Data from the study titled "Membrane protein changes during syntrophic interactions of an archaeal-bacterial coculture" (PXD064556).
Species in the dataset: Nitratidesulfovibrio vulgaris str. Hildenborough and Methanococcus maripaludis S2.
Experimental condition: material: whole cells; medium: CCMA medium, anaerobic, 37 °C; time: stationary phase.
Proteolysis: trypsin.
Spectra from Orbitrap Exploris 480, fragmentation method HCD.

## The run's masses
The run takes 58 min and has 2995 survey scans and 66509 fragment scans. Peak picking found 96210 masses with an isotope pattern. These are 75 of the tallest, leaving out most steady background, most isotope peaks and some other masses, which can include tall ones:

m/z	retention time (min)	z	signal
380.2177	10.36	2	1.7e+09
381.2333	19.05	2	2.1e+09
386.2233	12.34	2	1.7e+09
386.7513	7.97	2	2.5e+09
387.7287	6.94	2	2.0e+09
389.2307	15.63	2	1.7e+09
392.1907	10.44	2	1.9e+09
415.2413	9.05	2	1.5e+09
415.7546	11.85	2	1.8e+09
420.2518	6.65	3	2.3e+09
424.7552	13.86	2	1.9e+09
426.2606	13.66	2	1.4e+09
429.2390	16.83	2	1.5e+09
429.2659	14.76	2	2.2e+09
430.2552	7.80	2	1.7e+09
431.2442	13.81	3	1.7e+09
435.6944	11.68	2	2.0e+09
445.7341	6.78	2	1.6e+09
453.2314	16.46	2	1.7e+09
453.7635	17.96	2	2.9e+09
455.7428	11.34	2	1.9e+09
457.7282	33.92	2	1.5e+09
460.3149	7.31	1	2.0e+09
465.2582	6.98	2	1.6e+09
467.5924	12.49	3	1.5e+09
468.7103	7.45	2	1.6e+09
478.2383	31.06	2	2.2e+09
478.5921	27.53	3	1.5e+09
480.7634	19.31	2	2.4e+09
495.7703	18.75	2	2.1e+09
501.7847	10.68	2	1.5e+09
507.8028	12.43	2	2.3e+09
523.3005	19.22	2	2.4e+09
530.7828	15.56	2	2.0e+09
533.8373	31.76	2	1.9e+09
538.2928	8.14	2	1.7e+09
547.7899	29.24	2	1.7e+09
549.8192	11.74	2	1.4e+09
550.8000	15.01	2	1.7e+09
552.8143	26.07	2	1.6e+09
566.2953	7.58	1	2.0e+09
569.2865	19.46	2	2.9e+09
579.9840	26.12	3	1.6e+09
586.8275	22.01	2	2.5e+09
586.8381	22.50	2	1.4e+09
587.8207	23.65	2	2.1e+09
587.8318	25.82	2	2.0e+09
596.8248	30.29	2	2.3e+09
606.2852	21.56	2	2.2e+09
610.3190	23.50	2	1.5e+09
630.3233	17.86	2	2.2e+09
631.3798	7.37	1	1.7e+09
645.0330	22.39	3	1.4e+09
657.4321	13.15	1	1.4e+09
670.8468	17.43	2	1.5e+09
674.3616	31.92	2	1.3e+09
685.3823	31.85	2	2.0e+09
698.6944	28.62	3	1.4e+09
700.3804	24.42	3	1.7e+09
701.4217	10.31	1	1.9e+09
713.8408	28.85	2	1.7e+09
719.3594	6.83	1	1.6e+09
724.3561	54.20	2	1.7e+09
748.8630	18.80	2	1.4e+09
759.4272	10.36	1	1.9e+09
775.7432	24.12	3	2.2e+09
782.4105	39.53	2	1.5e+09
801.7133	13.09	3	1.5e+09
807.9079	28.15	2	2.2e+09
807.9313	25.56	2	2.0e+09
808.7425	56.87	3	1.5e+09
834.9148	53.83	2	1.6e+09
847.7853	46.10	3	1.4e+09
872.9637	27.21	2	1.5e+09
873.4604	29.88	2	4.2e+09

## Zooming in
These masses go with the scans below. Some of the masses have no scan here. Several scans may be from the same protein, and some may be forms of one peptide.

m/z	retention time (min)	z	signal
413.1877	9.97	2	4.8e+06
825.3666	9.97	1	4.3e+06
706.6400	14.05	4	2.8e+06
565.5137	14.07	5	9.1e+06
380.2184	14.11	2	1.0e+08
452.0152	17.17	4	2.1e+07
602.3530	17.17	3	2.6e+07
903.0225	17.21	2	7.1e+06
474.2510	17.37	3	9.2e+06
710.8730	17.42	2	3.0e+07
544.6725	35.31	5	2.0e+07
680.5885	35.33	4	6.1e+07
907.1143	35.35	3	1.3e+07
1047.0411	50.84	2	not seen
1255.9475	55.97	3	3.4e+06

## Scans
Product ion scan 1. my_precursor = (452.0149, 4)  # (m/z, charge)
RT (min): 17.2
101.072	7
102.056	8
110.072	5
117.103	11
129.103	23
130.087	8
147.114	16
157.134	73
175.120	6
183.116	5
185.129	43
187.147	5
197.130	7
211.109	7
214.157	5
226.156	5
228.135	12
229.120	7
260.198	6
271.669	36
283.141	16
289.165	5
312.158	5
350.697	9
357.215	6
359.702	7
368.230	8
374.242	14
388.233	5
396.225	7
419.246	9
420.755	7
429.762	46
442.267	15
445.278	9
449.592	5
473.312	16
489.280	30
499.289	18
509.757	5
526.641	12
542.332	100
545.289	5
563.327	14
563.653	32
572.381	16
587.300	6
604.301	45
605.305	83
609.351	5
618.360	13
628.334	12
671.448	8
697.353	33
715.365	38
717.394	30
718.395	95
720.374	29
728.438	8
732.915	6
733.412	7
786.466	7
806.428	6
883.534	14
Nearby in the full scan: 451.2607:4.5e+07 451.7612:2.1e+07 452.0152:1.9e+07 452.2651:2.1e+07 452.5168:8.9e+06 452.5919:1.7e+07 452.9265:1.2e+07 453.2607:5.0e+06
Suggested sequence: VQLTQHSKPDVVVNIK (prob. 99%)
Protein: Desulfoferrodoxin, ferrous iron-binding site (rbo, Q6LY36, Methanococcus maripaludis)
Matched peaks:
101.072	7 <Imm-Q>
102.056	8 <unassigned>
110.072	5 <Imm-H>
117.103	11 <unassigned>
129.103	23 <y1-H2O>
130.087	8 <y1-NH3>
147.114	16 <y1>
157.134	73 <unassigned>
175.120	6 <unassigned>
183.116	5 <unassigned>
185.129	43 <unassigned>
187.147	5 <unassigned>
197.130	7 <unassigned>
211.109	7 <b2-NH3>
214.157	5 <unassigned>
226.156	5 <unassigned>
228.135	12 <b2>
229.120	7 <unassigned>
260.198	6 <y2>
271.669	36 <unassigned>
283.141	16 <unassigned>
289.165	5 <unassigned>
312.158	5 <unassigned>
350.697	9 <unassigned>
357.215	6 <y3-NH3>
359.702	7 <unassigned>
368.230	8 <unassigned>
374.242	14 <y3>
388.233	5 <unassigned>
396.225	7 <unassigned>
419.246	9 <unassigned>
420.755	7 <unassigned>
429.762	46 <unassigned>
442.267	15 <b4>
445.278	9 <unassigned>
449.592	5 <unassigned>
473.312	16 <y4>
489.280	30 <unassigned>
499.289	18 <unassigned>
509.757	5 <unassigned>
526.641	12 <y14³⁺>
542.332	100 <unassigned>
545.289	5 <unassigned>
563.327	14 <unassigned>
563.653	32 <unassigned>
572.381	16 <y5>
587.300	6 <unassigned>
604.301	45 <unassigned>
605.305	83 <unassigned>
609.351	5 <y11-H2O²⁺>
618.360	13 <y11²⁺>
628.334	12 <unassigned>
671.448	8 <y6>
697.353	33 <unassigned>
715.365	38 <unassigned>
717.394	30 <unassigned>
718.395	95 <unassigned>
720.374	29 <unassigned>
728.438	8 <unassigned>
732.915	6 <y13²⁺>
733.412	7 <y13²⁺ iso1>
786.466	7 <unassigned>
806.428	6 <unassigned>
883.534	14 <y8>
Another precursor seems to contribute: KAEGIESVPANLK [z=3] - 445.278 y4; 499.289 b5; 542.332 y5; 628.334 b6; 715.365 b7; 728.438 y7

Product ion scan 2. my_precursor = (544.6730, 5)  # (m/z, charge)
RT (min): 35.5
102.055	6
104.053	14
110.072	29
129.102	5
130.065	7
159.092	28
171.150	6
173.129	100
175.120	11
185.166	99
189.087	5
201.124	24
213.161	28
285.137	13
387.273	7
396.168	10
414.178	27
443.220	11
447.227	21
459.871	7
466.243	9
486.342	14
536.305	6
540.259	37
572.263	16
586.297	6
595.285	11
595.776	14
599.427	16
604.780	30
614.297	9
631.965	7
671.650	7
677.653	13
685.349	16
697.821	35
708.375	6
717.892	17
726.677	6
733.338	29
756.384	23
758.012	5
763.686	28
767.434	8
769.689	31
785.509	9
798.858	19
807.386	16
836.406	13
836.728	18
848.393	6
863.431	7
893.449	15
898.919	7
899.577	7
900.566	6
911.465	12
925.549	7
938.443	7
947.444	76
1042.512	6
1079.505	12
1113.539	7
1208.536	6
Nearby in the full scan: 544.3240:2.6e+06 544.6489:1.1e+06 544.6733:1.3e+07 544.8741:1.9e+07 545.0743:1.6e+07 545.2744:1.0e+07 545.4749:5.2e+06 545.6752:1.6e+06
Suggested sequence: VISLEFHPTVMAWEGEHAIEHMR (prob. 99%)
Protein: cytochrome-c3 hydrogenase (hysB, Q72AS4, Nitratidesulfovibrio vulgaris)
Matched peaks:
102.055	6 <Imm-E>
104.053	14 <Imm-M>
110.072	29 <Imm-H>
129.102	5 <unassigned>
130.065	7 <unassigned>
159.092	28 <Imm-W>
171.150	6 <unassigned>
173.129	100 <int. IS-CO>
175.120	11 <y1>
185.166	99 <a2>
189.087	5 <unassigned>
201.124	24 <int. IS>
213.161	28 <b2>
285.137	13 <int. FH>
387.273	7 <unassigned>
396.168	10 <int. EFH-H2O>
414.178	27 <int. EFH>
443.220	11 <y3>
447.227	21 <y7²⁺>
459.871	7 <unassigned>
466.243	9 <unassigned>
486.342	14 <unassigned>
536.305	6 <unassigned>
540.259	37 <y9²⁺>
572.263	16 <y4>
586.297	6 <unassigned>
595.285	11 <unassigned>
595.776	14 <y10-H2O²⁺>
599.427	16 <unassigned>
604.780	30 <y10²⁺>
614.297	9 <unassigned>
631.965	7 <y16³⁺>
671.650	7 <unassigned>
677.653	13 <y17³⁺>
685.349	16 <y5>
697.821	35 <y11²⁺>
708.375	6 <unassigned>
717.892	17 <unassigned>
726.677	6 <y18³⁺>
733.338	29 <y12²⁺>
756.384	23 <y6>
758.012	5 <unassigned>
763.686	28 <unassigned>
767.434	8 <unassigned>
769.689	31 <y19³⁺>
785.509	9 <unassigned>
798.858	19 <y13²⁺>
807.386	16 <y20³⁺>
836.406	13 <unassigned>
836.728	18 <unassigned>
848.393	6 <y14²⁺>
863.431	7 <unassigned>
893.449	15 <y7>
898.919	7 <y15²⁺>
899.577	7 <unassigned>
900.566	6 <unassigned>
911.465	12 <unassigned>
925.549	7 <unassigned>
938.443	7 <y16-H2O²⁺>
947.444	76 <y16²⁺>
1042.512	6 <unassigned>
1079.505	12 <y9>
1113.539	7 <unassigned>
1208.536	6 <unassigned>
Another precursor seems to contribute: TSNWLVLVR [z=2] - 189.087 b2; 387.273 y3; 486.342 y4; 599.427 y5; 785.509 y6

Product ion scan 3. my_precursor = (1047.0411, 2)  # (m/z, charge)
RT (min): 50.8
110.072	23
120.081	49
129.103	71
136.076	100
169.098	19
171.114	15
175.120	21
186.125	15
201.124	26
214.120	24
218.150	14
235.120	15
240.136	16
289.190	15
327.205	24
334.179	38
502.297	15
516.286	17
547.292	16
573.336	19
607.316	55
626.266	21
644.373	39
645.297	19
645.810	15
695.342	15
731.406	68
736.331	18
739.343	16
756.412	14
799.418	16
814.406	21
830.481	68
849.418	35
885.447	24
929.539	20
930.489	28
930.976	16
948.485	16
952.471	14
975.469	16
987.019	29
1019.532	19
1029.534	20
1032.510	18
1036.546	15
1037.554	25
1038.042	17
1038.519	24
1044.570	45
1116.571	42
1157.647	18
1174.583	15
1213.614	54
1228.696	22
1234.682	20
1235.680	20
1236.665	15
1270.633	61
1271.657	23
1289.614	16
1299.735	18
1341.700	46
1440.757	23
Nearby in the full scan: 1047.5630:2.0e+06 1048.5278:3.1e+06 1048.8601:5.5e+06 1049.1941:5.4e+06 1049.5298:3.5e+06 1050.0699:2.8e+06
Suggested sequence: unassigned

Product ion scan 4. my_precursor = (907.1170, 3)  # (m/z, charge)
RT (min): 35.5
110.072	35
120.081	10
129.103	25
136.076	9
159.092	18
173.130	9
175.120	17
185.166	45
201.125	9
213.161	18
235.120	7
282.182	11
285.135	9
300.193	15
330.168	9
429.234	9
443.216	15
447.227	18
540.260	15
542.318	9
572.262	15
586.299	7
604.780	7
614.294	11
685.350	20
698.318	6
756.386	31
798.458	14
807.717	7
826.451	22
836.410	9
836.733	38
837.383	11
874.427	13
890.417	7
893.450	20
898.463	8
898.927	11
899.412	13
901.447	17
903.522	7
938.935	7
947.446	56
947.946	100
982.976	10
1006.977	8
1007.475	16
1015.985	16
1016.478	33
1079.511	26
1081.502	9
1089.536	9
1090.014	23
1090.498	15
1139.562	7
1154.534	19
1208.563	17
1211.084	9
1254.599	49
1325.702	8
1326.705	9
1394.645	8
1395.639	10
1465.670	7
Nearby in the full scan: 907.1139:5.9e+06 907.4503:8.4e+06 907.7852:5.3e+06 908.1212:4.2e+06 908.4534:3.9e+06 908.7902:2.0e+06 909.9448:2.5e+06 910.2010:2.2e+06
The same neutral mass as scan 2, at another charge and at about the same time. Recurring here: that scan's y6, y7, y7²⁺, y9, y9²⁺, y10²⁺, y15²⁺ and y16²⁺.
Suggested sequence: VISLEFHPTVMAWEGEHAIEHMR (prob. 99%)
Protein: cytochrome-c3 hydrogenase (hysB, Q72AS4, Nitratidesulfovibrio vulgaris)
Matched peaks:
110.072	35 <Imm-H>
120.081	10 <Imm-F>
129.103	25 <unassigned>
136.076	9 <unassigned>
159.092	18 <Imm-W>
173.130	9 <int. IS-CO>
175.120	17 <y1>
185.166	45 <a2>
201.125	9 <int. IS>
213.161	18 <b2>
235.120	7 <int. HP>
282.182	11 <b3-H2O>
285.135	9 <int. FH>
300.193	15 <b3>
330.168	9 <int. SLE>
429.234	9 <unassigned>
443.216	15 <y3>
447.227	18 <y7²⁺>
540.260	15 <y9²⁺>
542.318	9 <b5>
572.262	15 <y4>
586.299	7 <unassigned>
604.780	7 <y10²⁺>
614.294	11 <unassigned>
685.350	20 <y5>
698.318	6 <unassigned>
756.386	31 <y6>
798.458	14 <a7>
807.717	7 <unassigned>
826.451	22 <b7>
836.410	9 <unassigned>
836.733	38 <unassigned>
837.383	11 <unassigned>
874.427	13 <unassigned>
890.417	7 <unassigned>
893.450	20 <y7>
898.463	8 <unassigned>
898.927	11 <y15²⁺>
899.412	13 <unassigned>
901.447	17 <precursor-NH3³⁺>
903.522	7 <unassigned>
938.935	7 <y16-NH3²⁺>
947.446	56 <y16²⁺>
947.946	100 <y16²⁺ iso1>
982.976	10 <unassigned>
1006.977	8 <y17-H2O²⁺>
1007.475	16 <y17-H2O²⁺ iso1>
1015.985	16 <y17²⁺>
1016.478	33 <y17²⁺ iso1>
1079.511	26 <y9>
1081.502	9 <unassigned>
1089.536	9 <unassigned>
1090.014	23 <unassigned>
1090.498	15 <unassigned>
1139.562	7 <unassigned>
1154.534	19 <unassigned>
1208.563	17 <y10>
1211.084	9 <unassigned>
1254.599	49 <unassigned>
1325.702	8 <b12>
1326.705	9 <b12 iso1>
1394.645	8 <y11>
1395.639	10 <y11 iso1>
1465.670	7 <y12>

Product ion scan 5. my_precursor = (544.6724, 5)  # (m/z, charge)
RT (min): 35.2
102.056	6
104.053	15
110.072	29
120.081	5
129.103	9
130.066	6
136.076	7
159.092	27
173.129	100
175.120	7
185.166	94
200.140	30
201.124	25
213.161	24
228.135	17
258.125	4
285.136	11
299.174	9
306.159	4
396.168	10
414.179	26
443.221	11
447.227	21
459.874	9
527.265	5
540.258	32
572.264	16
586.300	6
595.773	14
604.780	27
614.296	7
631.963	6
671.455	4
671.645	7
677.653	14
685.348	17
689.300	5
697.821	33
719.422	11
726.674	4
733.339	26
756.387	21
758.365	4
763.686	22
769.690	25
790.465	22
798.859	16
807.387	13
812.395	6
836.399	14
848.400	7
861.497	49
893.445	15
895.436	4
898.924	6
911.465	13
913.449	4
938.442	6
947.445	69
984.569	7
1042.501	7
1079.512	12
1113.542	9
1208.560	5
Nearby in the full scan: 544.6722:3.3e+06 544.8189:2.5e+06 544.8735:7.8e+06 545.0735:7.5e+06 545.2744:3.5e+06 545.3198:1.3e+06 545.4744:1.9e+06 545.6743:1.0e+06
The same precursor as scan 2 and at about the same time. Shared peaks include that scan's y14²⁺, y15²⁺, y16²⁺, y16³⁺, y17³⁺, y18³⁺, y19³⁺ and y20³⁺.
Suggested sequence: VISLEFHPTVMAWEGEHAIEHMR (prob. 99%)
Protein: cytochrome-c3 hydrogenase (hysB, Q72AS4, Nitratidesulfovibrio vulgaris)
Matched peaks:
102.056	6 <Imm-E>
104.053	15 <Imm-M>
110.072	29 <Imm-H>
120.081	5 <Imm-F>
129.103	9 <unassigned>
130.066	6 <unassigned>
136.076	7 <unassigned>
159.092	27 <Imm-W>
173.129	100 <int. IS-CO>
175.120	7 <y1>
185.166	94 <a2>
200.140	30 <unassigned>
201.124	25 <int. IS>
213.161	24 <b2>
228.135	17 <unassigned>
258.125	4 <int. AW>
285.136	11 <int. FH>
299.174	9 <unassigned>
306.159	4 <y2>
396.168	10 <int. EFH-H2O>
414.179	26 <int. EFH>
443.221	11 <y3>
447.227	21 <y7²⁺>
459.874	9 <unassigned>
527.265	5 <int. LEFH>
540.258	32 <y9²⁺>
572.264	16 <y4>
586.300	6 <unassigned>
595.773	14 <y10-H2O²⁺>
604.780	27 <y10²⁺>
614.296	7 <unassigned>
631.963	6 <y16³⁺>
671.455	4 <unassigned>
671.645	7 <unassigned>
677.653	14 <y17³⁺>
685.348	17 <y5>
689.300	5 <unassigned>
697.821	33 <y11²⁺>
719.422	11 <unassigned>
726.674	4 <y18³⁺>
733.339	26 <y12²⁺>
756.387	21 <y6>
758.365	4 <unassigned>
763.686	22 <unassigned>
769.690	25 <y19³⁺>
790.465	22 <unassigned>
798.859	16 <y13²⁺>
807.387	13 <y20³⁺>
812.395	6 <unassigned>
836.399	14 <y21³⁺>
848.400	7 <y14²⁺>
861.497	49 <unassigned>
893.445	15 <y7>
895.436	4 <unassigned>
898.924	6 <y15²⁺>
911.465	13 <unassigned>
913.449	4 <unassigned>
938.442	6 <y16-H2O²⁺>
947.445	69 <y16²⁺>
984.569	7 <unassigned>
1042.501	7 <unassigned>
1079.512	12 <y9>
1113.542	9 <unassigned>
1208.560	5 <y10>
Another precursor seems to contribute: NLAANFLGIR [z=2] - 228.135 b2; 299.174 b3; 719.422 y6; 790.465 y7; 861.497 y8

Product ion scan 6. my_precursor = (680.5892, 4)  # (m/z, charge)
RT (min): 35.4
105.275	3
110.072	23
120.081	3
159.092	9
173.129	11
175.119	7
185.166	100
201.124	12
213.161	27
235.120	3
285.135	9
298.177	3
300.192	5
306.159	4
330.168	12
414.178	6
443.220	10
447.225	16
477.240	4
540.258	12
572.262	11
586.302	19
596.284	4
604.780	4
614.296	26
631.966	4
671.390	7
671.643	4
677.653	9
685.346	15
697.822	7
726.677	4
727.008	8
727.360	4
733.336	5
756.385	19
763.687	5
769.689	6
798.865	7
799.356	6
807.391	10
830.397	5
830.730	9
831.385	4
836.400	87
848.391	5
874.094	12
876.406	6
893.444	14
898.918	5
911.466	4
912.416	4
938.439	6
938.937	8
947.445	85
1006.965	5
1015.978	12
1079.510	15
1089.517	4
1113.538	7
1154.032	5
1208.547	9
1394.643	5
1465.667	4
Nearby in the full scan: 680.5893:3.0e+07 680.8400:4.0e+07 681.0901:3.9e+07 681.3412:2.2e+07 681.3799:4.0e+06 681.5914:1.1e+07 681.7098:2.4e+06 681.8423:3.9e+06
Same neutral mass as scan 2, in a different charge state and at about the same time. The peaks in common include that scan's y14²⁺, y15²⁺, y16²⁺, y16³⁺, y17³⁺, y18³⁺, y19³⁺ and y20³⁺.
Suggested sequence: VISLEFHPTVMAWEGEHAIEHMR (prob. 99%)
Protein: cytochrome-c3 hydrogenase (hysB, Q72AS4, Nitratidesulfovibrio vulgaris)
Matched peaks:
105.275	3 <unassigned>
110.072	23 <Imm-H>
120.081	3 <Imm-F>
159.092	9 <Imm-W>
173.129	11 <int. IS-CO>
175.119	7 <y1>
185.166	100 <a2>
201.124	12 <int. IS>
213.161	27 <b2>
235.120	3 <int. HP>
285.135	9 <int. FH>
298.177	3 <int. PTV>
300.192	5 <b3>
306.159	4 <y2>
330.168	12 <int. SLE>
414.178	6 <int. EFH>
443.220	10 <y3>
447.225	16 <y7²⁺>
477.240	4 <int. SLEF>
540.258	12 <y9²⁺>
572.262	11 <y4>
586.302	19 <unassigned>
596.284	4 <unassigned>
604.780	4 <y10²⁺>
614.296	26 <unassigned>
631.966	4 <y16³⁺>
671.390	7 <unassigned>
671.643	4 <unassigned>
677.653	9 <y17³⁺>
685.346	15 <y5>
697.822	7 <y11²⁺>
726.677	4 <y18³⁺>
727.008	8 <y18³⁺ iso1>
727.360	4 <unassigned>
733.336	5 <y12²⁺>
756.385	19 <y6>
763.687	5 <unassigned>
769.689	6 <y19³⁺>
798.865	7 <y13²⁺>
799.356	6 <unassigned>
807.391	10 <y20³⁺>
830.397	5 <unassigned>
830.730	9 <unassigned>
831.385	4 <unassigned>
836.400	87 <y21³⁺>
848.391	5 <y14²⁺>
874.094	12 <y22³⁺>
876.406	6 <y7-NH3>
893.444	14 <y7>
898.918	5 <y15²⁺>
911.466	4 <unassigned>
912.416	4 <unassigned>
938.439	6 <y16-H2O²⁺>
938.937	8 <y16-NH3²⁺>
947.445	85 <y16²⁺>
1006.965	5 <y17-H2O²⁺>
1015.978	12 <y17²⁺>
1079.510	15 <y9>
1089.517	4 <y18²⁺>
1113.538	7 <unassigned>
1154.032	5 <y19²⁺>
1208.547	9 <y10>
1394.643	5 <y11>
1465.667	4 <y12>

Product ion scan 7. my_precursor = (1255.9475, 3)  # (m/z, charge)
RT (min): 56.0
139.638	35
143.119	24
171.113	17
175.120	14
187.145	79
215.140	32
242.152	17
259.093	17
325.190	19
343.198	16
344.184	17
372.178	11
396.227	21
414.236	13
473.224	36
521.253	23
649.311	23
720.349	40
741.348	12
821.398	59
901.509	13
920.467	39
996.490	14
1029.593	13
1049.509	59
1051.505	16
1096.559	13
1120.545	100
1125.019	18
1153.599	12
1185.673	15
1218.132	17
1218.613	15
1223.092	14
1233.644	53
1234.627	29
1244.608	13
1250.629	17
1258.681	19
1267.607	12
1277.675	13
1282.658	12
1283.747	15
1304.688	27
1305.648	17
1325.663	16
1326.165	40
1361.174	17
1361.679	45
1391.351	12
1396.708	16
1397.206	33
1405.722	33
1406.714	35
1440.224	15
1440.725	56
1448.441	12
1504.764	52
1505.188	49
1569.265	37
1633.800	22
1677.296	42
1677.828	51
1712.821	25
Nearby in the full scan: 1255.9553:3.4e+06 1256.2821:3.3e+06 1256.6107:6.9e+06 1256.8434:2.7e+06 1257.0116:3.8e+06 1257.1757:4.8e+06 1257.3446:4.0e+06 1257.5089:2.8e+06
Suggested sequence: not identified

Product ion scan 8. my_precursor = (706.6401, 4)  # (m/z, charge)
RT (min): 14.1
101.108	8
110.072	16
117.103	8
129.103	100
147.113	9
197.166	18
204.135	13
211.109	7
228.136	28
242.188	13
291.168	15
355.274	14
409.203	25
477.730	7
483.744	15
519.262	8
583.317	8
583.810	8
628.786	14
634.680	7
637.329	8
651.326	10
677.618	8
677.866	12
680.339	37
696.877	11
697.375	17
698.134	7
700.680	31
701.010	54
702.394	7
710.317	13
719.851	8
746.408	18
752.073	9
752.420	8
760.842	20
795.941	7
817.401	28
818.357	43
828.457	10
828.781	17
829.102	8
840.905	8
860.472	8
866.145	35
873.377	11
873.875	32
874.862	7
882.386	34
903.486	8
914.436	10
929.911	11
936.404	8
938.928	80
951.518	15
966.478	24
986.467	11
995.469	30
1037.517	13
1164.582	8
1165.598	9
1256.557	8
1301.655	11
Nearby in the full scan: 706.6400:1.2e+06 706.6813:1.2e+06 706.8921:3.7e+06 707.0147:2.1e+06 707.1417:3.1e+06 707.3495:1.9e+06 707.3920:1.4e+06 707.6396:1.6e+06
Suggested sequence: VQLTQHSKPDVVVNIKAPNEEHKGR (prob. 90%)
Protein: Desulfoferrodoxin, ferrous iron-binding site (rbo, Q6LY36, Methanococcus maripaludis)
Matched peaks:
101.108	8 <Imm-K>
110.072	16 <Imm-H>
117.103	8 <unassigned>
129.103	100 <unassigned>
147.113	9 <unassigned>
197.166	18 <unassigned>
204.135	13 <unassigned>
211.109	7 <b2-NH3>
228.136	28 <b2>
242.188	13 <unassigned>
291.168	15 <unassigned>
355.274	14 <unassigned>
409.203	25 <unassigned>
477.730	7 <unassigned>
483.744	15 <y8²⁺>
519.262	8 <y9²⁺>
583.317	8 <y10²⁺>
583.810	8 <unassigned>
628.786	14 <unassigned>
634.680	7 <y17³⁺>
637.329	8 <unassigned>
651.326	10 <unassigned>
677.618	8 <unassigned>
677.866	12 <unassigned>
680.339	37 <unassigned>
696.877	11 <y12²⁺>
697.375	17 <y12²⁺ iso1>
698.134	7 <unassigned>
700.680	31 <unassigned>
701.010	54 <unassigned>
702.394	7 <unassigned>
710.317	13 <unassigned>
719.851	8 <unassigned>
746.408	18 <y13²⁺>
752.073	9 <y20³⁺>
752.420	8 <unassigned>
760.842	20 <unassigned>
795.941	7 <y14²⁺>
817.401	28 <unassigned>
818.357	43 <unassigned>
828.457	10 <unassigned>
828.781	17 <unassigned>
829.102	8 <unassigned>
840.905	8 <unassigned>
860.472	8 <unassigned>
866.145	35 <y23³⁺>
873.377	11 <unassigned>
873.875	32 <unassigned>
874.862	7 <unassigned>
882.386	34 <unassigned>
903.486	8 <unassigned>
914.436	10 <unassigned>
929.911	11 <unassigned>
936.404	8 <unassigned>
938.928	80 <unassigned>
951.518	15 <y17²⁺>
966.478	24 <y8>
986.467	11 <unassigned>
995.469	30 <unassigned>
1037.517	13 <y9>
1164.582	8 <unassigned>
1165.598	9 <unassigned>
1256.557	8 <unassigned>
1301.655	11 <unassigned>
Another precursor seems to contribute: KIIQDTYGGMGHHGGGAFSGK [z=3] - 147.113 y1; 204.135 y2; 242.188 b2; 291.168 y3; 355.274 b3; 680.339 y8; 817.401 y9; 1164.582 b11; 1256.557 y14

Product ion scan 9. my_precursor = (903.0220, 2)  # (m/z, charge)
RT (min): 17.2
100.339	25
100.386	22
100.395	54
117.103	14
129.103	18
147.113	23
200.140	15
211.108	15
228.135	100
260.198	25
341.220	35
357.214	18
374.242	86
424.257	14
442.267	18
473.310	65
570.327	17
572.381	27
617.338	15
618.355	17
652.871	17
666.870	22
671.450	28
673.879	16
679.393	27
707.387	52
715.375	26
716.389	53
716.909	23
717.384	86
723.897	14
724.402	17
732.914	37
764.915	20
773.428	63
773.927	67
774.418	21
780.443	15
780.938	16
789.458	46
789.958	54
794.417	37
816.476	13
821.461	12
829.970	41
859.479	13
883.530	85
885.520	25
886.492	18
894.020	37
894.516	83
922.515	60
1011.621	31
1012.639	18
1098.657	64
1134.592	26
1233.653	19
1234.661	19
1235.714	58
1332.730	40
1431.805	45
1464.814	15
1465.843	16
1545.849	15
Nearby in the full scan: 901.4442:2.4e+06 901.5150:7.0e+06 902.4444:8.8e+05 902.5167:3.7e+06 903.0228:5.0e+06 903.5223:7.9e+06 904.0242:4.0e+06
The same neutral mass as scan 1, in a different charge state and at about the same time. The peaks in common include that scan's y2, y3, y4, y5, y6, y8, y11²⁺ and y13²⁺.
Suggested sequence: VQLTQHSKPDVVVNIK (prob. 99%)
Protein: Desulfoferrodoxin, ferrous iron-binding site (rbo, Q6LY36, Methanococcus maripaludis)
Matched peaks:
100.339	25 <unassigned>
100.386	22 <unassigned>
100.395	54 <unassigned>
117.103	14 <unassigned>
129.103	18 <y1-H2O>
147.113	23 <y1>
200.140	15 <a2>
211.108	15 <b2-NH3>
228.135	100 <b2>
260.198	25 <y2>
341.220	35 <b3>
357.214	18 <y3-NH3>
374.242	86 <y3>
424.257	14 <b4-H2O>
442.267	18 <b4>
473.310	65 <y4>
570.327	17 <b5>
572.381	27 <y5>
617.338	15 <b11²⁺>
618.355	17 <y11²⁺>
652.871	17 <unassigned>
666.870	22 <b12²⁺>
671.450	28 <y6>
673.879	16 <y12-NH3²⁺>
679.393	27 <a6>
707.387	52 <b6>
715.375	26 <unassigned>
716.389	53 <unassigned>
716.909	23 <unassigned>
717.384	86 <unassigned>
723.897	14 <unassigned>
724.402	17 <y13-NH3²⁺>
732.914	37 <y13²⁺>
764.915	20 <b14-NH3²⁺>
773.428	63 <b14²⁺>
773.927	67 <b14²⁺ iso1>
774.418	21 <unassigned>
780.443	15 <y14-H2O²⁺>
780.938	16 <y14-NH3²⁺>
789.458	46 <y14²⁺>
789.958	54 <y14²⁺ iso1>
794.417	37 <b7>
816.476	13 <unassigned>
821.461	12 <b15-NH3²⁺>
829.970	41 <b15²⁺>
859.479	13 <unassigned>
883.530	85 <y8>
885.520	25 <unassigned>
886.492	18 <unassigned>
894.020	37 <precursor-H2O²⁺>
894.516	83 <precursor-NH3²⁺>
922.515	60 <b8>
1011.621	31 <y9>
1012.639	18 <unassigned>
1098.657	64 <y10>
1134.592	26 <b10>
1233.653	19 <b11>
1234.661	19 <b11 iso1>
1235.714	58 <y11>
1332.730	40 <b12>
1431.805	45 <b13>
1464.814	15 <y13>
1465.843	16 <unassigned>
1545.849	15 <b14>

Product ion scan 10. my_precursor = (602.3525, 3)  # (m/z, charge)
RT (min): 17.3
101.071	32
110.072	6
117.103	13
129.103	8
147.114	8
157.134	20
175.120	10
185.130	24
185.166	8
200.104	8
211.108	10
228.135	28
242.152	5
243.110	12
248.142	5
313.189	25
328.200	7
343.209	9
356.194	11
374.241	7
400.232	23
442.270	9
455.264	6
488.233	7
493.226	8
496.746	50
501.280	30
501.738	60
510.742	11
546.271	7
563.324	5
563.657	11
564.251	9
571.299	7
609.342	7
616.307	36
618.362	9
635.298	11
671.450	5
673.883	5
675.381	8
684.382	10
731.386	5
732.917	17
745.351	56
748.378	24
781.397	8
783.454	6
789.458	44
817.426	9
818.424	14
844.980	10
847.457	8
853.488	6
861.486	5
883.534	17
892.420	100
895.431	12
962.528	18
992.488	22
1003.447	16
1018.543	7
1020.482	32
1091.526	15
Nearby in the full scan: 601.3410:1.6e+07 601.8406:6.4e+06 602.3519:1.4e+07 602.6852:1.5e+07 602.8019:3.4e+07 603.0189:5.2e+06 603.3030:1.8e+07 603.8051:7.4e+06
Same neutral mass as scan 1, in a different charge state and at about the same time. The peaks in common include that scan's b2, b4, y1, y3, y6, y8, y11²⁺ and y13²⁺.
Suggested sequence: VQLTQHSKPDVVVNIK (prob. 99%)
Protein: Desulfoferrodoxin, ferrous iron-binding site (rbo, Q6LY36, Methanococcus maripaludis)
Matched peaks:
101.071	32 <Imm-Q>
110.072	6 <Imm-H>
117.103	13 <unassigned>
129.103	8 <y1-H2O>
147.114	8 <y1>
157.134	20 <unassigned>
175.120	10 <unassigned>
185.130	24 <unassigned>
185.166	8 <unassigned>
200.104	8 <unassigned>
211.108	10 <b2-NH3>
228.135	28 <b2>
242.152	5 <unassigned>
243.110	12 <unassigned>
248.142	5 <unassigned>
313.189	25 <unassigned>
328.200	7 <unassigned>
343.209	9 <unassigned>
356.194	11 <unassigned>
374.241	7 <y3>
400.232	23 <unassigned>
442.270	9 <b4>
455.264	6 <unassigned>
488.233	7 <unassigned>
493.226	8 <unassigned>
496.746	50 <unassigned>
501.280	30 <b9-H2O²⁺>
501.738	60 <unassigned>
510.742	11 <unassigned>
546.271	7 <unassigned>
563.324	5 <unassigned>
563.657	11 <unassigned>
564.251	9 <unassigned>
571.299	7 <unassigned>
609.342	7 <unassigned>
616.307	36 <unassigned>
618.362	9 <y11²⁺>
635.298	11 <unassigned>
671.450	5 <y6>
673.883	5 <y12-NH3²⁺>
675.381	8 <unassigned>
684.382	10 <unassigned>
731.386	5 <unassigned>
732.917	17 <y13²⁺>
745.351	56 <unassigned>
748.378	24 <unassigned>
781.397	8 <unassigned>
783.454	6 <unassigned>
789.458	44 <y14²⁺>
817.426	9 <unassigned>
818.424	14 <unassigned>
844.980	10 <y15-NH3²⁺>
847.457	8 <unassigned>
853.488	6 <y15²⁺>
861.486	5 <unassigned>
883.534	17 <y8>
892.420	100 <unassigned>
895.431	12 <unassigned>
962.528	18 <unassigned>
992.488	22 <unassigned>
1003.447	16 <unassigned>
1018.543	7 <unassigned>
1020.482	32 <unassigned>
1091.526	15 <unassigned>
Another precursor seems to contribute: LAQFEDTGPAR [z=2] - 175.120 y1; 185.130 b2; 313.189 b3; 343.209 y3; 400.232 y4; 616.307 y6; 745.351 y7; 892.420 y8; 1020.482 y9; 1091.526 y10

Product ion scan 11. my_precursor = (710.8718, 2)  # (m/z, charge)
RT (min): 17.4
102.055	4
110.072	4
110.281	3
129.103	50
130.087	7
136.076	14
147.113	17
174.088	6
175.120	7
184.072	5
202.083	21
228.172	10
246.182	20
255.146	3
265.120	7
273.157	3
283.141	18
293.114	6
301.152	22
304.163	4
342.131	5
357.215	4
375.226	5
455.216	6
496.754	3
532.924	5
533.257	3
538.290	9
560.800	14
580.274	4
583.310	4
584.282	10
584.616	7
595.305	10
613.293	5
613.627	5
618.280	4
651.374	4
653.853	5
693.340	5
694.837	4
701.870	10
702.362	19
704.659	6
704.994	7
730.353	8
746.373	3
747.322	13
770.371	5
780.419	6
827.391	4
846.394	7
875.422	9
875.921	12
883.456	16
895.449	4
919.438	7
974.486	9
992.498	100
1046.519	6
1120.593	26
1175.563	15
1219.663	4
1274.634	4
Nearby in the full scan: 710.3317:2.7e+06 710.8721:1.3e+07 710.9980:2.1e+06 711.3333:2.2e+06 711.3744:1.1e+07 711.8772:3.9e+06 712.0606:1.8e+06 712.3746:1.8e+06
Suggested sequence: NSVKPDEIYEVK (prob. 99%)
Protein: Desulfoferrodoxin, ferrous iron-binding site (rbo, Q6LY36, Methanococcus maripaludis)
Matched peaks:
102.055	4 <Imm-E>
110.072	4 <unassigned>
110.281	3 <unassigned>
129.103	50 <y1-H2O>
130.087	7 <y1-NH3>
136.076	14 <Imm-Y>
147.113	17 <y1>
174.088	6 <a2>
175.120	7 <unassigned>
184.072	5 <b2-H2O>
202.083	21 <b2>
228.172	10 <y2-H2O>
246.182	20 <y2>
255.146	3 <unassigned>
265.120	7 <int. YE-CO>
273.157	3 <a3>
283.141	18 <b3-H2O>
293.114	6 <int. YE>
301.152	22 <b3>
304.163	4 <unassigned>
342.131	5 <int. PDE>
357.215	4 <y3-H2O>
375.226	5 <y3>
455.216	6 <int. PDEI>
496.754	3 <y8²⁺>
532.924	5 <unassigned>
533.257	3 <unassigned>
538.290	9 <y4>
560.800	14 <y9²⁺>
580.274	4 <unassigned>
583.310	4 <unassigned>
584.282	10 <unassigned>
584.616	7 <unassigned>
595.305	10 <unassigned>
613.293	5 <unassigned>
613.627	5 <unassigned>
618.280	4 <int. PDEIY>
651.374	4 <y5>
653.853	5 <y11²⁺>
693.340	5 <unassigned>
694.837	4 <unassigned>
701.870	10 <precursor-H2O²⁺>
702.362	19 <precursor-NH3²⁺>
704.659	6 <unassigned>
704.994	7 <unassigned>
730.353	8 <unassigned>
746.373	3 <unassigned>
747.322	13 <int. PDEIYE>
770.371	5 <b7>
780.419	6 <y6>
827.391	4 <unassigned>
846.394	7 <unassigned>
875.422	9 <unassigned>
875.921	12 <unassigned>
883.456	16 <b8>
895.449	4 <y7>
919.438	7 <unassigned>
974.486	9 <y8-H2O>
992.498	100 <y8>
1046.519	6 <b9>
1120.593	26 <y9>
1175.563	15 <b10>
1219.663	4 <y10>
1274.634	4 <b11>

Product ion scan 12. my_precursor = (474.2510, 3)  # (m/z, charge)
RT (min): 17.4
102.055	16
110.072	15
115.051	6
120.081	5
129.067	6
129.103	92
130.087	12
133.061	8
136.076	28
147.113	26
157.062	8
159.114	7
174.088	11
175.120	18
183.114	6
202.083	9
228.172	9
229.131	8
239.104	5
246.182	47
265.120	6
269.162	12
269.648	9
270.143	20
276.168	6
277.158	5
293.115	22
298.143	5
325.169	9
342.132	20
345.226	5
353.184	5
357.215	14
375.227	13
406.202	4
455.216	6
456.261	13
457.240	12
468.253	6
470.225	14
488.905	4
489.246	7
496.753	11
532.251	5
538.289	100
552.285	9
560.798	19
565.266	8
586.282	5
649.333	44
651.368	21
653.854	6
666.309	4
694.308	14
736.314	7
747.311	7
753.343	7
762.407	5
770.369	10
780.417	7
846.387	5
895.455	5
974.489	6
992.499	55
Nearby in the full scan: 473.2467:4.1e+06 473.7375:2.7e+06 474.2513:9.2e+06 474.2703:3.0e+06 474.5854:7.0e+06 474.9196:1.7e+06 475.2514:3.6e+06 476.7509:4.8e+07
Same neutral mass as scan 11, at another charge and at about the same time. Shared peaks include that scan's y3, y4, y5, y6, y8, y8²⁺, y9²⁺ and y11²⁺.
Suggested sequence: NSVKPDEIYEVK (prob. 99%)
Protein: Desulfoferrodoxin, ferrous iron-binding site (rbo, Q6LY36, Methanococcus maripaludis)
Matched peaks:
102.055	16 <Imm-E>
110.072	15 <unassigned>
115.051	6 <unassigned>
120.081	5 <unassigned>
129.067	6 <unassigned>
129.103	92 <y1-H2O>
130.087	12 <y1-NH3>
133.061	8 <unassigned>
136.076	28 <Imm-Y>
147.113	26 <y1>
157.062	8 <unassigned>
159.114	7 <unassigned>
174.088	11 <a2>
175.120	18 <unassigned>
183.114	6 <unassigned>
202.083	9 <b2>
228.172	9 <y2-H2O>
229.131	8 <unassigned>
239.104	5 <unassigned>
246.182	47 <y2>
265.120	6 <int. YE-CO>
269.162	12 <unassigned>
269.648	9 <y4²⁺>
270.143	20 <unassigned>
276.168	6 <unassigned>
277.158	5 <int. IY>
293.115	22 <int. YE>
298.143	5 <unassigned>
325.169	9 <unassigned>
342.132	20 <int. PDE>
345.226	5 <unassigned>
353.184	5 <unassigned>
357.215	14 <y3-H2O>
375.227	13 <y3>
406.202	4 <int. EIY>
455.216	6 <int. PDEI>
456.261	13 <unassigned>
457.240	12 <unassigned>
468.253	6 <unassigned>
470.225	14 <int. KPDE>
488.905	4 <unassigned>
489.246	7 <unassigned>
496.753	11 <y8²⁺>
532.251	5 <unassigned>
538.289	100 <y4>
552.285	9 <y9-NH3²⁺>
560.798	19 <y9²⁺>
565.266	8 <unassigned>
586.282	5 <unassigned>
649.333	44 <unassigned>
651.368	21 <y5>
653.854	6 <y11²⁺>
666.309	4 <unassigned>
694.308	14 <unassigned>
736.314	7 <unassigned>
747.311	7 <unassigned>
753.343	7 <b7-NH3>
762.407	5 <y6-H2O>
770.369	10 <b7>
780.417	7 <y6>
846.387	5 <unassigned>
895.455	5 <unassigned>
974.489	6 <y8-H2O>
992.499	55 <y8>

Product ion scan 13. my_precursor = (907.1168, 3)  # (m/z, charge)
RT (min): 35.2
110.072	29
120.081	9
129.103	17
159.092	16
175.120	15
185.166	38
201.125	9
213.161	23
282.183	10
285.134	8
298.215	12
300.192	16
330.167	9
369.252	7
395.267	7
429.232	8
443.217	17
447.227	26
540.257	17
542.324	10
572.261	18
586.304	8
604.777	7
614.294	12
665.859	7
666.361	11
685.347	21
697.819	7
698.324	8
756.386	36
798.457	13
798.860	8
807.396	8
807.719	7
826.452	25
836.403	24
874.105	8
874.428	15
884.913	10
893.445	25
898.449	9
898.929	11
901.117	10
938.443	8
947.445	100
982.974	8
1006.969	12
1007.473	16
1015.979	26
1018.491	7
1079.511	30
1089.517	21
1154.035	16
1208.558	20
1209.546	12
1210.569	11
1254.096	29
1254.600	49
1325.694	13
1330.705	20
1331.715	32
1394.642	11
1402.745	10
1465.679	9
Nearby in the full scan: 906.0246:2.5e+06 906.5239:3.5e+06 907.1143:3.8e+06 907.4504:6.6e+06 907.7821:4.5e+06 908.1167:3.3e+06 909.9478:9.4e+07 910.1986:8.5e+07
Same neutral mass as scan 2, in a different charge state and at about the same time. The peaks in common include that scan's y7²⁺, y9, y9²⁺, y10²⁺, y11²⁺, y13²⁺, y15²⁺ and y16²⁺.
Suggested sequence: VISLEFHPTVMAWEGEHAIEHMR (prob. 99%)
Protein: cytochrome-c3 hydrogenase (hysB, Q72AS4, Nitratidesulfovibrio vulgaris)
Matched peaks:
110.072	29 <Imm-H>
120.081	9 <Imm-F>
129.103	17 <unassigned>
159.092	16 <Imm-W>
175.120	15 <y1>
185.166	38 <a2>
201.125	9 <int. IS>
213.161	23 <b2>
282.183	10 <b3-H2O>
285.134	8 <int. FH>
298.215	12 <unassigned>
300.192	16 <b3>
330.167	9 <int. SLE>
369.252	7 <unassigned>
395.267	7 <b4-H2O>
429.232	8 <unassigned>
443.217	17 <y3>
447.227	26 <y7²⁺>
540.257	17 <y9²⁺>
542.324	10 <b5>
572.261	18 <y4>
586.304	8 <unassigned>
604.777	7 <y10²⁺>
614.294	12 <unassigned>
665.859	7 <unassigned>
666.361	11 <unassigned>
685.347	21 <y5>
697.819	7 <y11²⁺>
698.324	8 <y11²⁺ iso1>
756.386	36 <y6>
798.457	13 <a7>
798.860	8 <y13²⁺>
807.396	8 <unassigned>
807.719	7 <unassigned>
826.452	25 <b7>
836.403	24 <unassigned>
874.105	8 <unassigned>
874.428	15 <unassigned>
884.913	10 <unassigned>
893.445	25 <y7>
898.449	9 <unassigned>
898.929	11 <y15²⁺>
901.117	10 <precursor-H2O³⁺>
938.443	8 <y16-H2O²⁺>
947.445	100 <y16²⁺>
982.974	8 <unassigned>
1006.969	12 <y17-H2O²⁺>
1007.473	16 <y17-NH3²⁺>
1015.979	26 <y17²⁺>
1018.491	7 <unassigned>
1079.511	30 <y9>
1089.517	21 <y18²⁺>
1154.035	16 <y19²⁺>
1208.558	20 <y10>
1209.546	12 <unassigned>
1210.569	11 <y20²⁺>
1254.096	29 <y21²⁺>
1254.600	49 <y21²⁺ iso1>
1325.694	13 <b12>
1330.705	20 <unassigned>
1331.715	32 <unassigned>
1394.642	11 <y11>
1402.745	10 <unassigned>
1465.679	9 <y12>

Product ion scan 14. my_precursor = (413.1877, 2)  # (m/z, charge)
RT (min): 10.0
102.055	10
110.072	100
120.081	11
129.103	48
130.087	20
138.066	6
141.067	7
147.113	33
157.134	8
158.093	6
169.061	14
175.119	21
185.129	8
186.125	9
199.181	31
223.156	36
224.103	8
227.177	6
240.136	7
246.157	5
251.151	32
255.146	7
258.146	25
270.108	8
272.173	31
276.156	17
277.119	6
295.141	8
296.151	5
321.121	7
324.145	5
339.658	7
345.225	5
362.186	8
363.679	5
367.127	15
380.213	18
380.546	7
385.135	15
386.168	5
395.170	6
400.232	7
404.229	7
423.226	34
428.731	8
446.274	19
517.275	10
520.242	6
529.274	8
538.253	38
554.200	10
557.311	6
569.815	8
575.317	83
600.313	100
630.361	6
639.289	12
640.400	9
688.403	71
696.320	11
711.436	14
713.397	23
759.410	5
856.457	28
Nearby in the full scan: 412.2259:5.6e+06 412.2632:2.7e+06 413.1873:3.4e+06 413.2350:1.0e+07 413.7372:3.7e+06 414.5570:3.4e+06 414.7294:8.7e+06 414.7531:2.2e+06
Suggested sequence: EGTDFEK (prob. 99%)
Protein: Desulfoferrodoxin, ferrous iron-binding site (rbo, Q6LY36, Methanococcus maripaludis)
Matched peaks:
102.055	10 <a1>
110.072	100 <unassigned>
120.081	11 <Imm-F>
129.103	48 <y1-H2O>
130.087	20 <y1-NH3>
138.066	6 <unassigned>
141.067	7 <unassigned>
147.113	33 <y1>
157.134	8 <unassigned>
158.093	6 <unassigned>
169.061	14 <b2-H2O>
175.119	21 <unassigned>
185.129	8 <unassigned>
186.125	9 <unassigned>
199.181	31 <unassigned>
223.156	36 <unassigned>
224.103	8 <unassigned>
227.177	6 <unassigned>
240.136	7 <unassigned>
246.157	5 <unassigned>
251.151	32 <unassigned>
255.146	7 <unassigned>
258.146	25 <y2-H2O>
270.108	8 <b3-H2O>
272.173	31 <unassigned>
276.156	17 <y2>
277.119	6 <unassigned>
295.141	8 <unassigned>
296.151	5 <unassigned>
321.121	7 <unassigned>
324.145	5 <unassigned>
339.658	7 <y6-H2O²⁺>
345.225	5 <unassigned>
362.186	8 <unassigned>
363.679	5 <unassigned>
367.127	15 <unassigned>
380.213	18 <unassigned>
380.546	7 <unassigned>
385.135	15 <b4-H2O>
386.168	5 <unassigned>
395.170	6 <unassigned>
400.232	7 <unassigned>
404.229	7 <unassigned>
423.226	34 <y3>
428.731	8 <unassigned>
446.274	19 <unassigned>
517.275	10 <unassigned>
520.242	6 <y4-H2O>
529.274	8 <unassigned>
538.253	38 <y4>
554.200	10 <unassigned>
557.311	6 <unassigned>
569.815	8 <unassigned>
575.317	83 <unassigned>
600.313	100 <unassigned>
630.361	6 <unassigned>
639.289	12 <unassigned>
640.400	9 <unassigned>
688.403	71 <unassigned>
696.320	11 <y6>
711.436	14 <unassigned>
713.397	23 <unassigned>
759.410	5 <unassigned>
856.457	28 <unassigned>
Another precursor seems to contribute: IIAEQPR [z=2] - 175.119 y1; 227.177 b2; 272.173 y2; 400.232 y3; 529.274 y4; 600.313 y5; 713.397 y6

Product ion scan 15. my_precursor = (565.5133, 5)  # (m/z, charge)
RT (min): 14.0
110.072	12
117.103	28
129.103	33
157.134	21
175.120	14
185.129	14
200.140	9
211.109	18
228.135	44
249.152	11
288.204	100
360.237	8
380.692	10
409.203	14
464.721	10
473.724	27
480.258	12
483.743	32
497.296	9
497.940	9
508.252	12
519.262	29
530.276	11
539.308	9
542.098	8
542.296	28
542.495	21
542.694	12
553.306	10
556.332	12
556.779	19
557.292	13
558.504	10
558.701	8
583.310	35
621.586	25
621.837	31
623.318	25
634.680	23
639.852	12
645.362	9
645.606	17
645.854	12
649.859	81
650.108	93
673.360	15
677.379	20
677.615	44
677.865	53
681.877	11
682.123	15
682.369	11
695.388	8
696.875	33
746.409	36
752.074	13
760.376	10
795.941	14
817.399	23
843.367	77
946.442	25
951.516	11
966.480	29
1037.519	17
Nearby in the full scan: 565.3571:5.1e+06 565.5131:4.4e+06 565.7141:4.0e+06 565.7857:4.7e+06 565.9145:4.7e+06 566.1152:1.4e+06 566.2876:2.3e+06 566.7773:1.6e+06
Same neutral mass as scan 8, at another charge and at about the same time. The peaks in common include that scan's y9²⁺, y10²⁺, y12²⁺, y13²⁺, y14²⁺, y17²⁺, y17³⁺ and y20³⁺.
Suggested sequence: VQLTQHSKPDVVVNIKAPNEEHKGR (prob. 99%)
Protein: Desulfoferrodoxin, ferrous iron-binding site (rbo, Q6LY36, Methanococcus maripaludis)
Matched peaks:
110.072	12 <Imm-H>
117.103	28 <unassigned>
129.103	33 <unassigned>
157.134	21 <unassigned>
175.120	14 <y1>
185.129	14 <unassigned>
200.140	9 <a2>
211.109	18 <b2-NH3>
228.135	44 <b2>
249.152	11 <y4²⁺>
288.204	100 <unassigned>
360.237	8 <y3>
380.692	10 <unassigned>
409.203	14 <unassigned>
464.721	10 <unassigned>
473.724	27 <unassigned>
480.258	12 <int. LTQH>
483.743	32 <y8²⁺>
497.296	9 <y4>
497.940	9 <y13³⁺>
508.252	12 <unassigned>
519.262	29 <y9²⁺>
530.276	11 <unassigned>
539.308	9 <unassigned>
542.098	8 <unassigned>
542.296	28 <unassigned>
542.495	21 <unassigned>
542.694	12 <unassigned>
553.306	10 <b5-NH3>
556.332	12 <unassigned>
556.779	19 <unassigned>
557.292	13 <unassigned>
558.504	10 <unassigned>
558.701	8 <unassigned>
583.310	35 <y10²⁺>
621.586	25 <unassigned>
621.837	31 <unassigned>
623.318	25 <unassigned>
634.680	23 <y17³⁺>
639.852	12 <y11²⁺>
645.362	9 <unassigned>
645.606	17 <unassigned>
645.854	12 <unassigned>
649.859	81 <unassigned>
650.108	93 <unassigned>
673.360	15 <unassigned>
677.379	20 <y18³⁺>
677.615	44 <unassigned>
677.865	53 <unassigned>
681.877	11 <unassigned>
682.123	15 <unassigned>
682.369	11 <unassigned>
695.388	8 <unassigned>
696.875	33 <y12²⁺>
746.409	36 <y13²⁺>
752.074	13 <y20³⁺>
760.376	10 <unassigned>
795.941	14 <y14²⁺>
817.399	23 <unassigned>
843.367	77 <unassigned>
946.442	25 <unassigned>
951.516	11 <y17²⁺>
966.480	29 <y8>
1037.519	17 <y9>

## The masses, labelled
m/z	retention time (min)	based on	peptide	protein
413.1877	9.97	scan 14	EGTDFEK	rbo
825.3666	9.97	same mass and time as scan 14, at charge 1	EGTDFEK	rbo
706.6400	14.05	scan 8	VQLTQHSKPDVVVNIKAPNEEHKGR	rbo
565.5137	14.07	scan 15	VQLTQHSKPDVVVNIKAPNEEHKGR	rbo
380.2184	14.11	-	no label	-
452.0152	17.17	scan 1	VQLTQHSKPDVVVNIK	rbo
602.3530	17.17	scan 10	VQLTQHSKPDVVVNIK	rbo
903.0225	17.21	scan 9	VQLTQHSKPDVVVNIK	rbo
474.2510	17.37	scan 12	NSVKPDEIYEVK	rbo
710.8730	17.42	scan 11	NSVKPDEIYEVK	rbo
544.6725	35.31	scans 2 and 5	VISLEFHPTVMAWEGEHAIEHMR	hysB
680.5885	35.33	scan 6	VISLEFHPTVMAWEGEHAIEHMR	hysB
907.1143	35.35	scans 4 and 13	VISLEFHPTVMAWEGEHAIEHMR	hysB
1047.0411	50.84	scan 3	no label	-
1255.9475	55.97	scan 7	no label	-

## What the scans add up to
- Scans 1, 8, 9, 10, 11, 12, 14 and 15: 4 peptides of Desulfoferrodoxin, ferrous iron-binding site (rbo, Q6LY36, Methanococcus maripaludis). These scans cover residues 11-17, 27-38 and 69-93 of its 118 residues.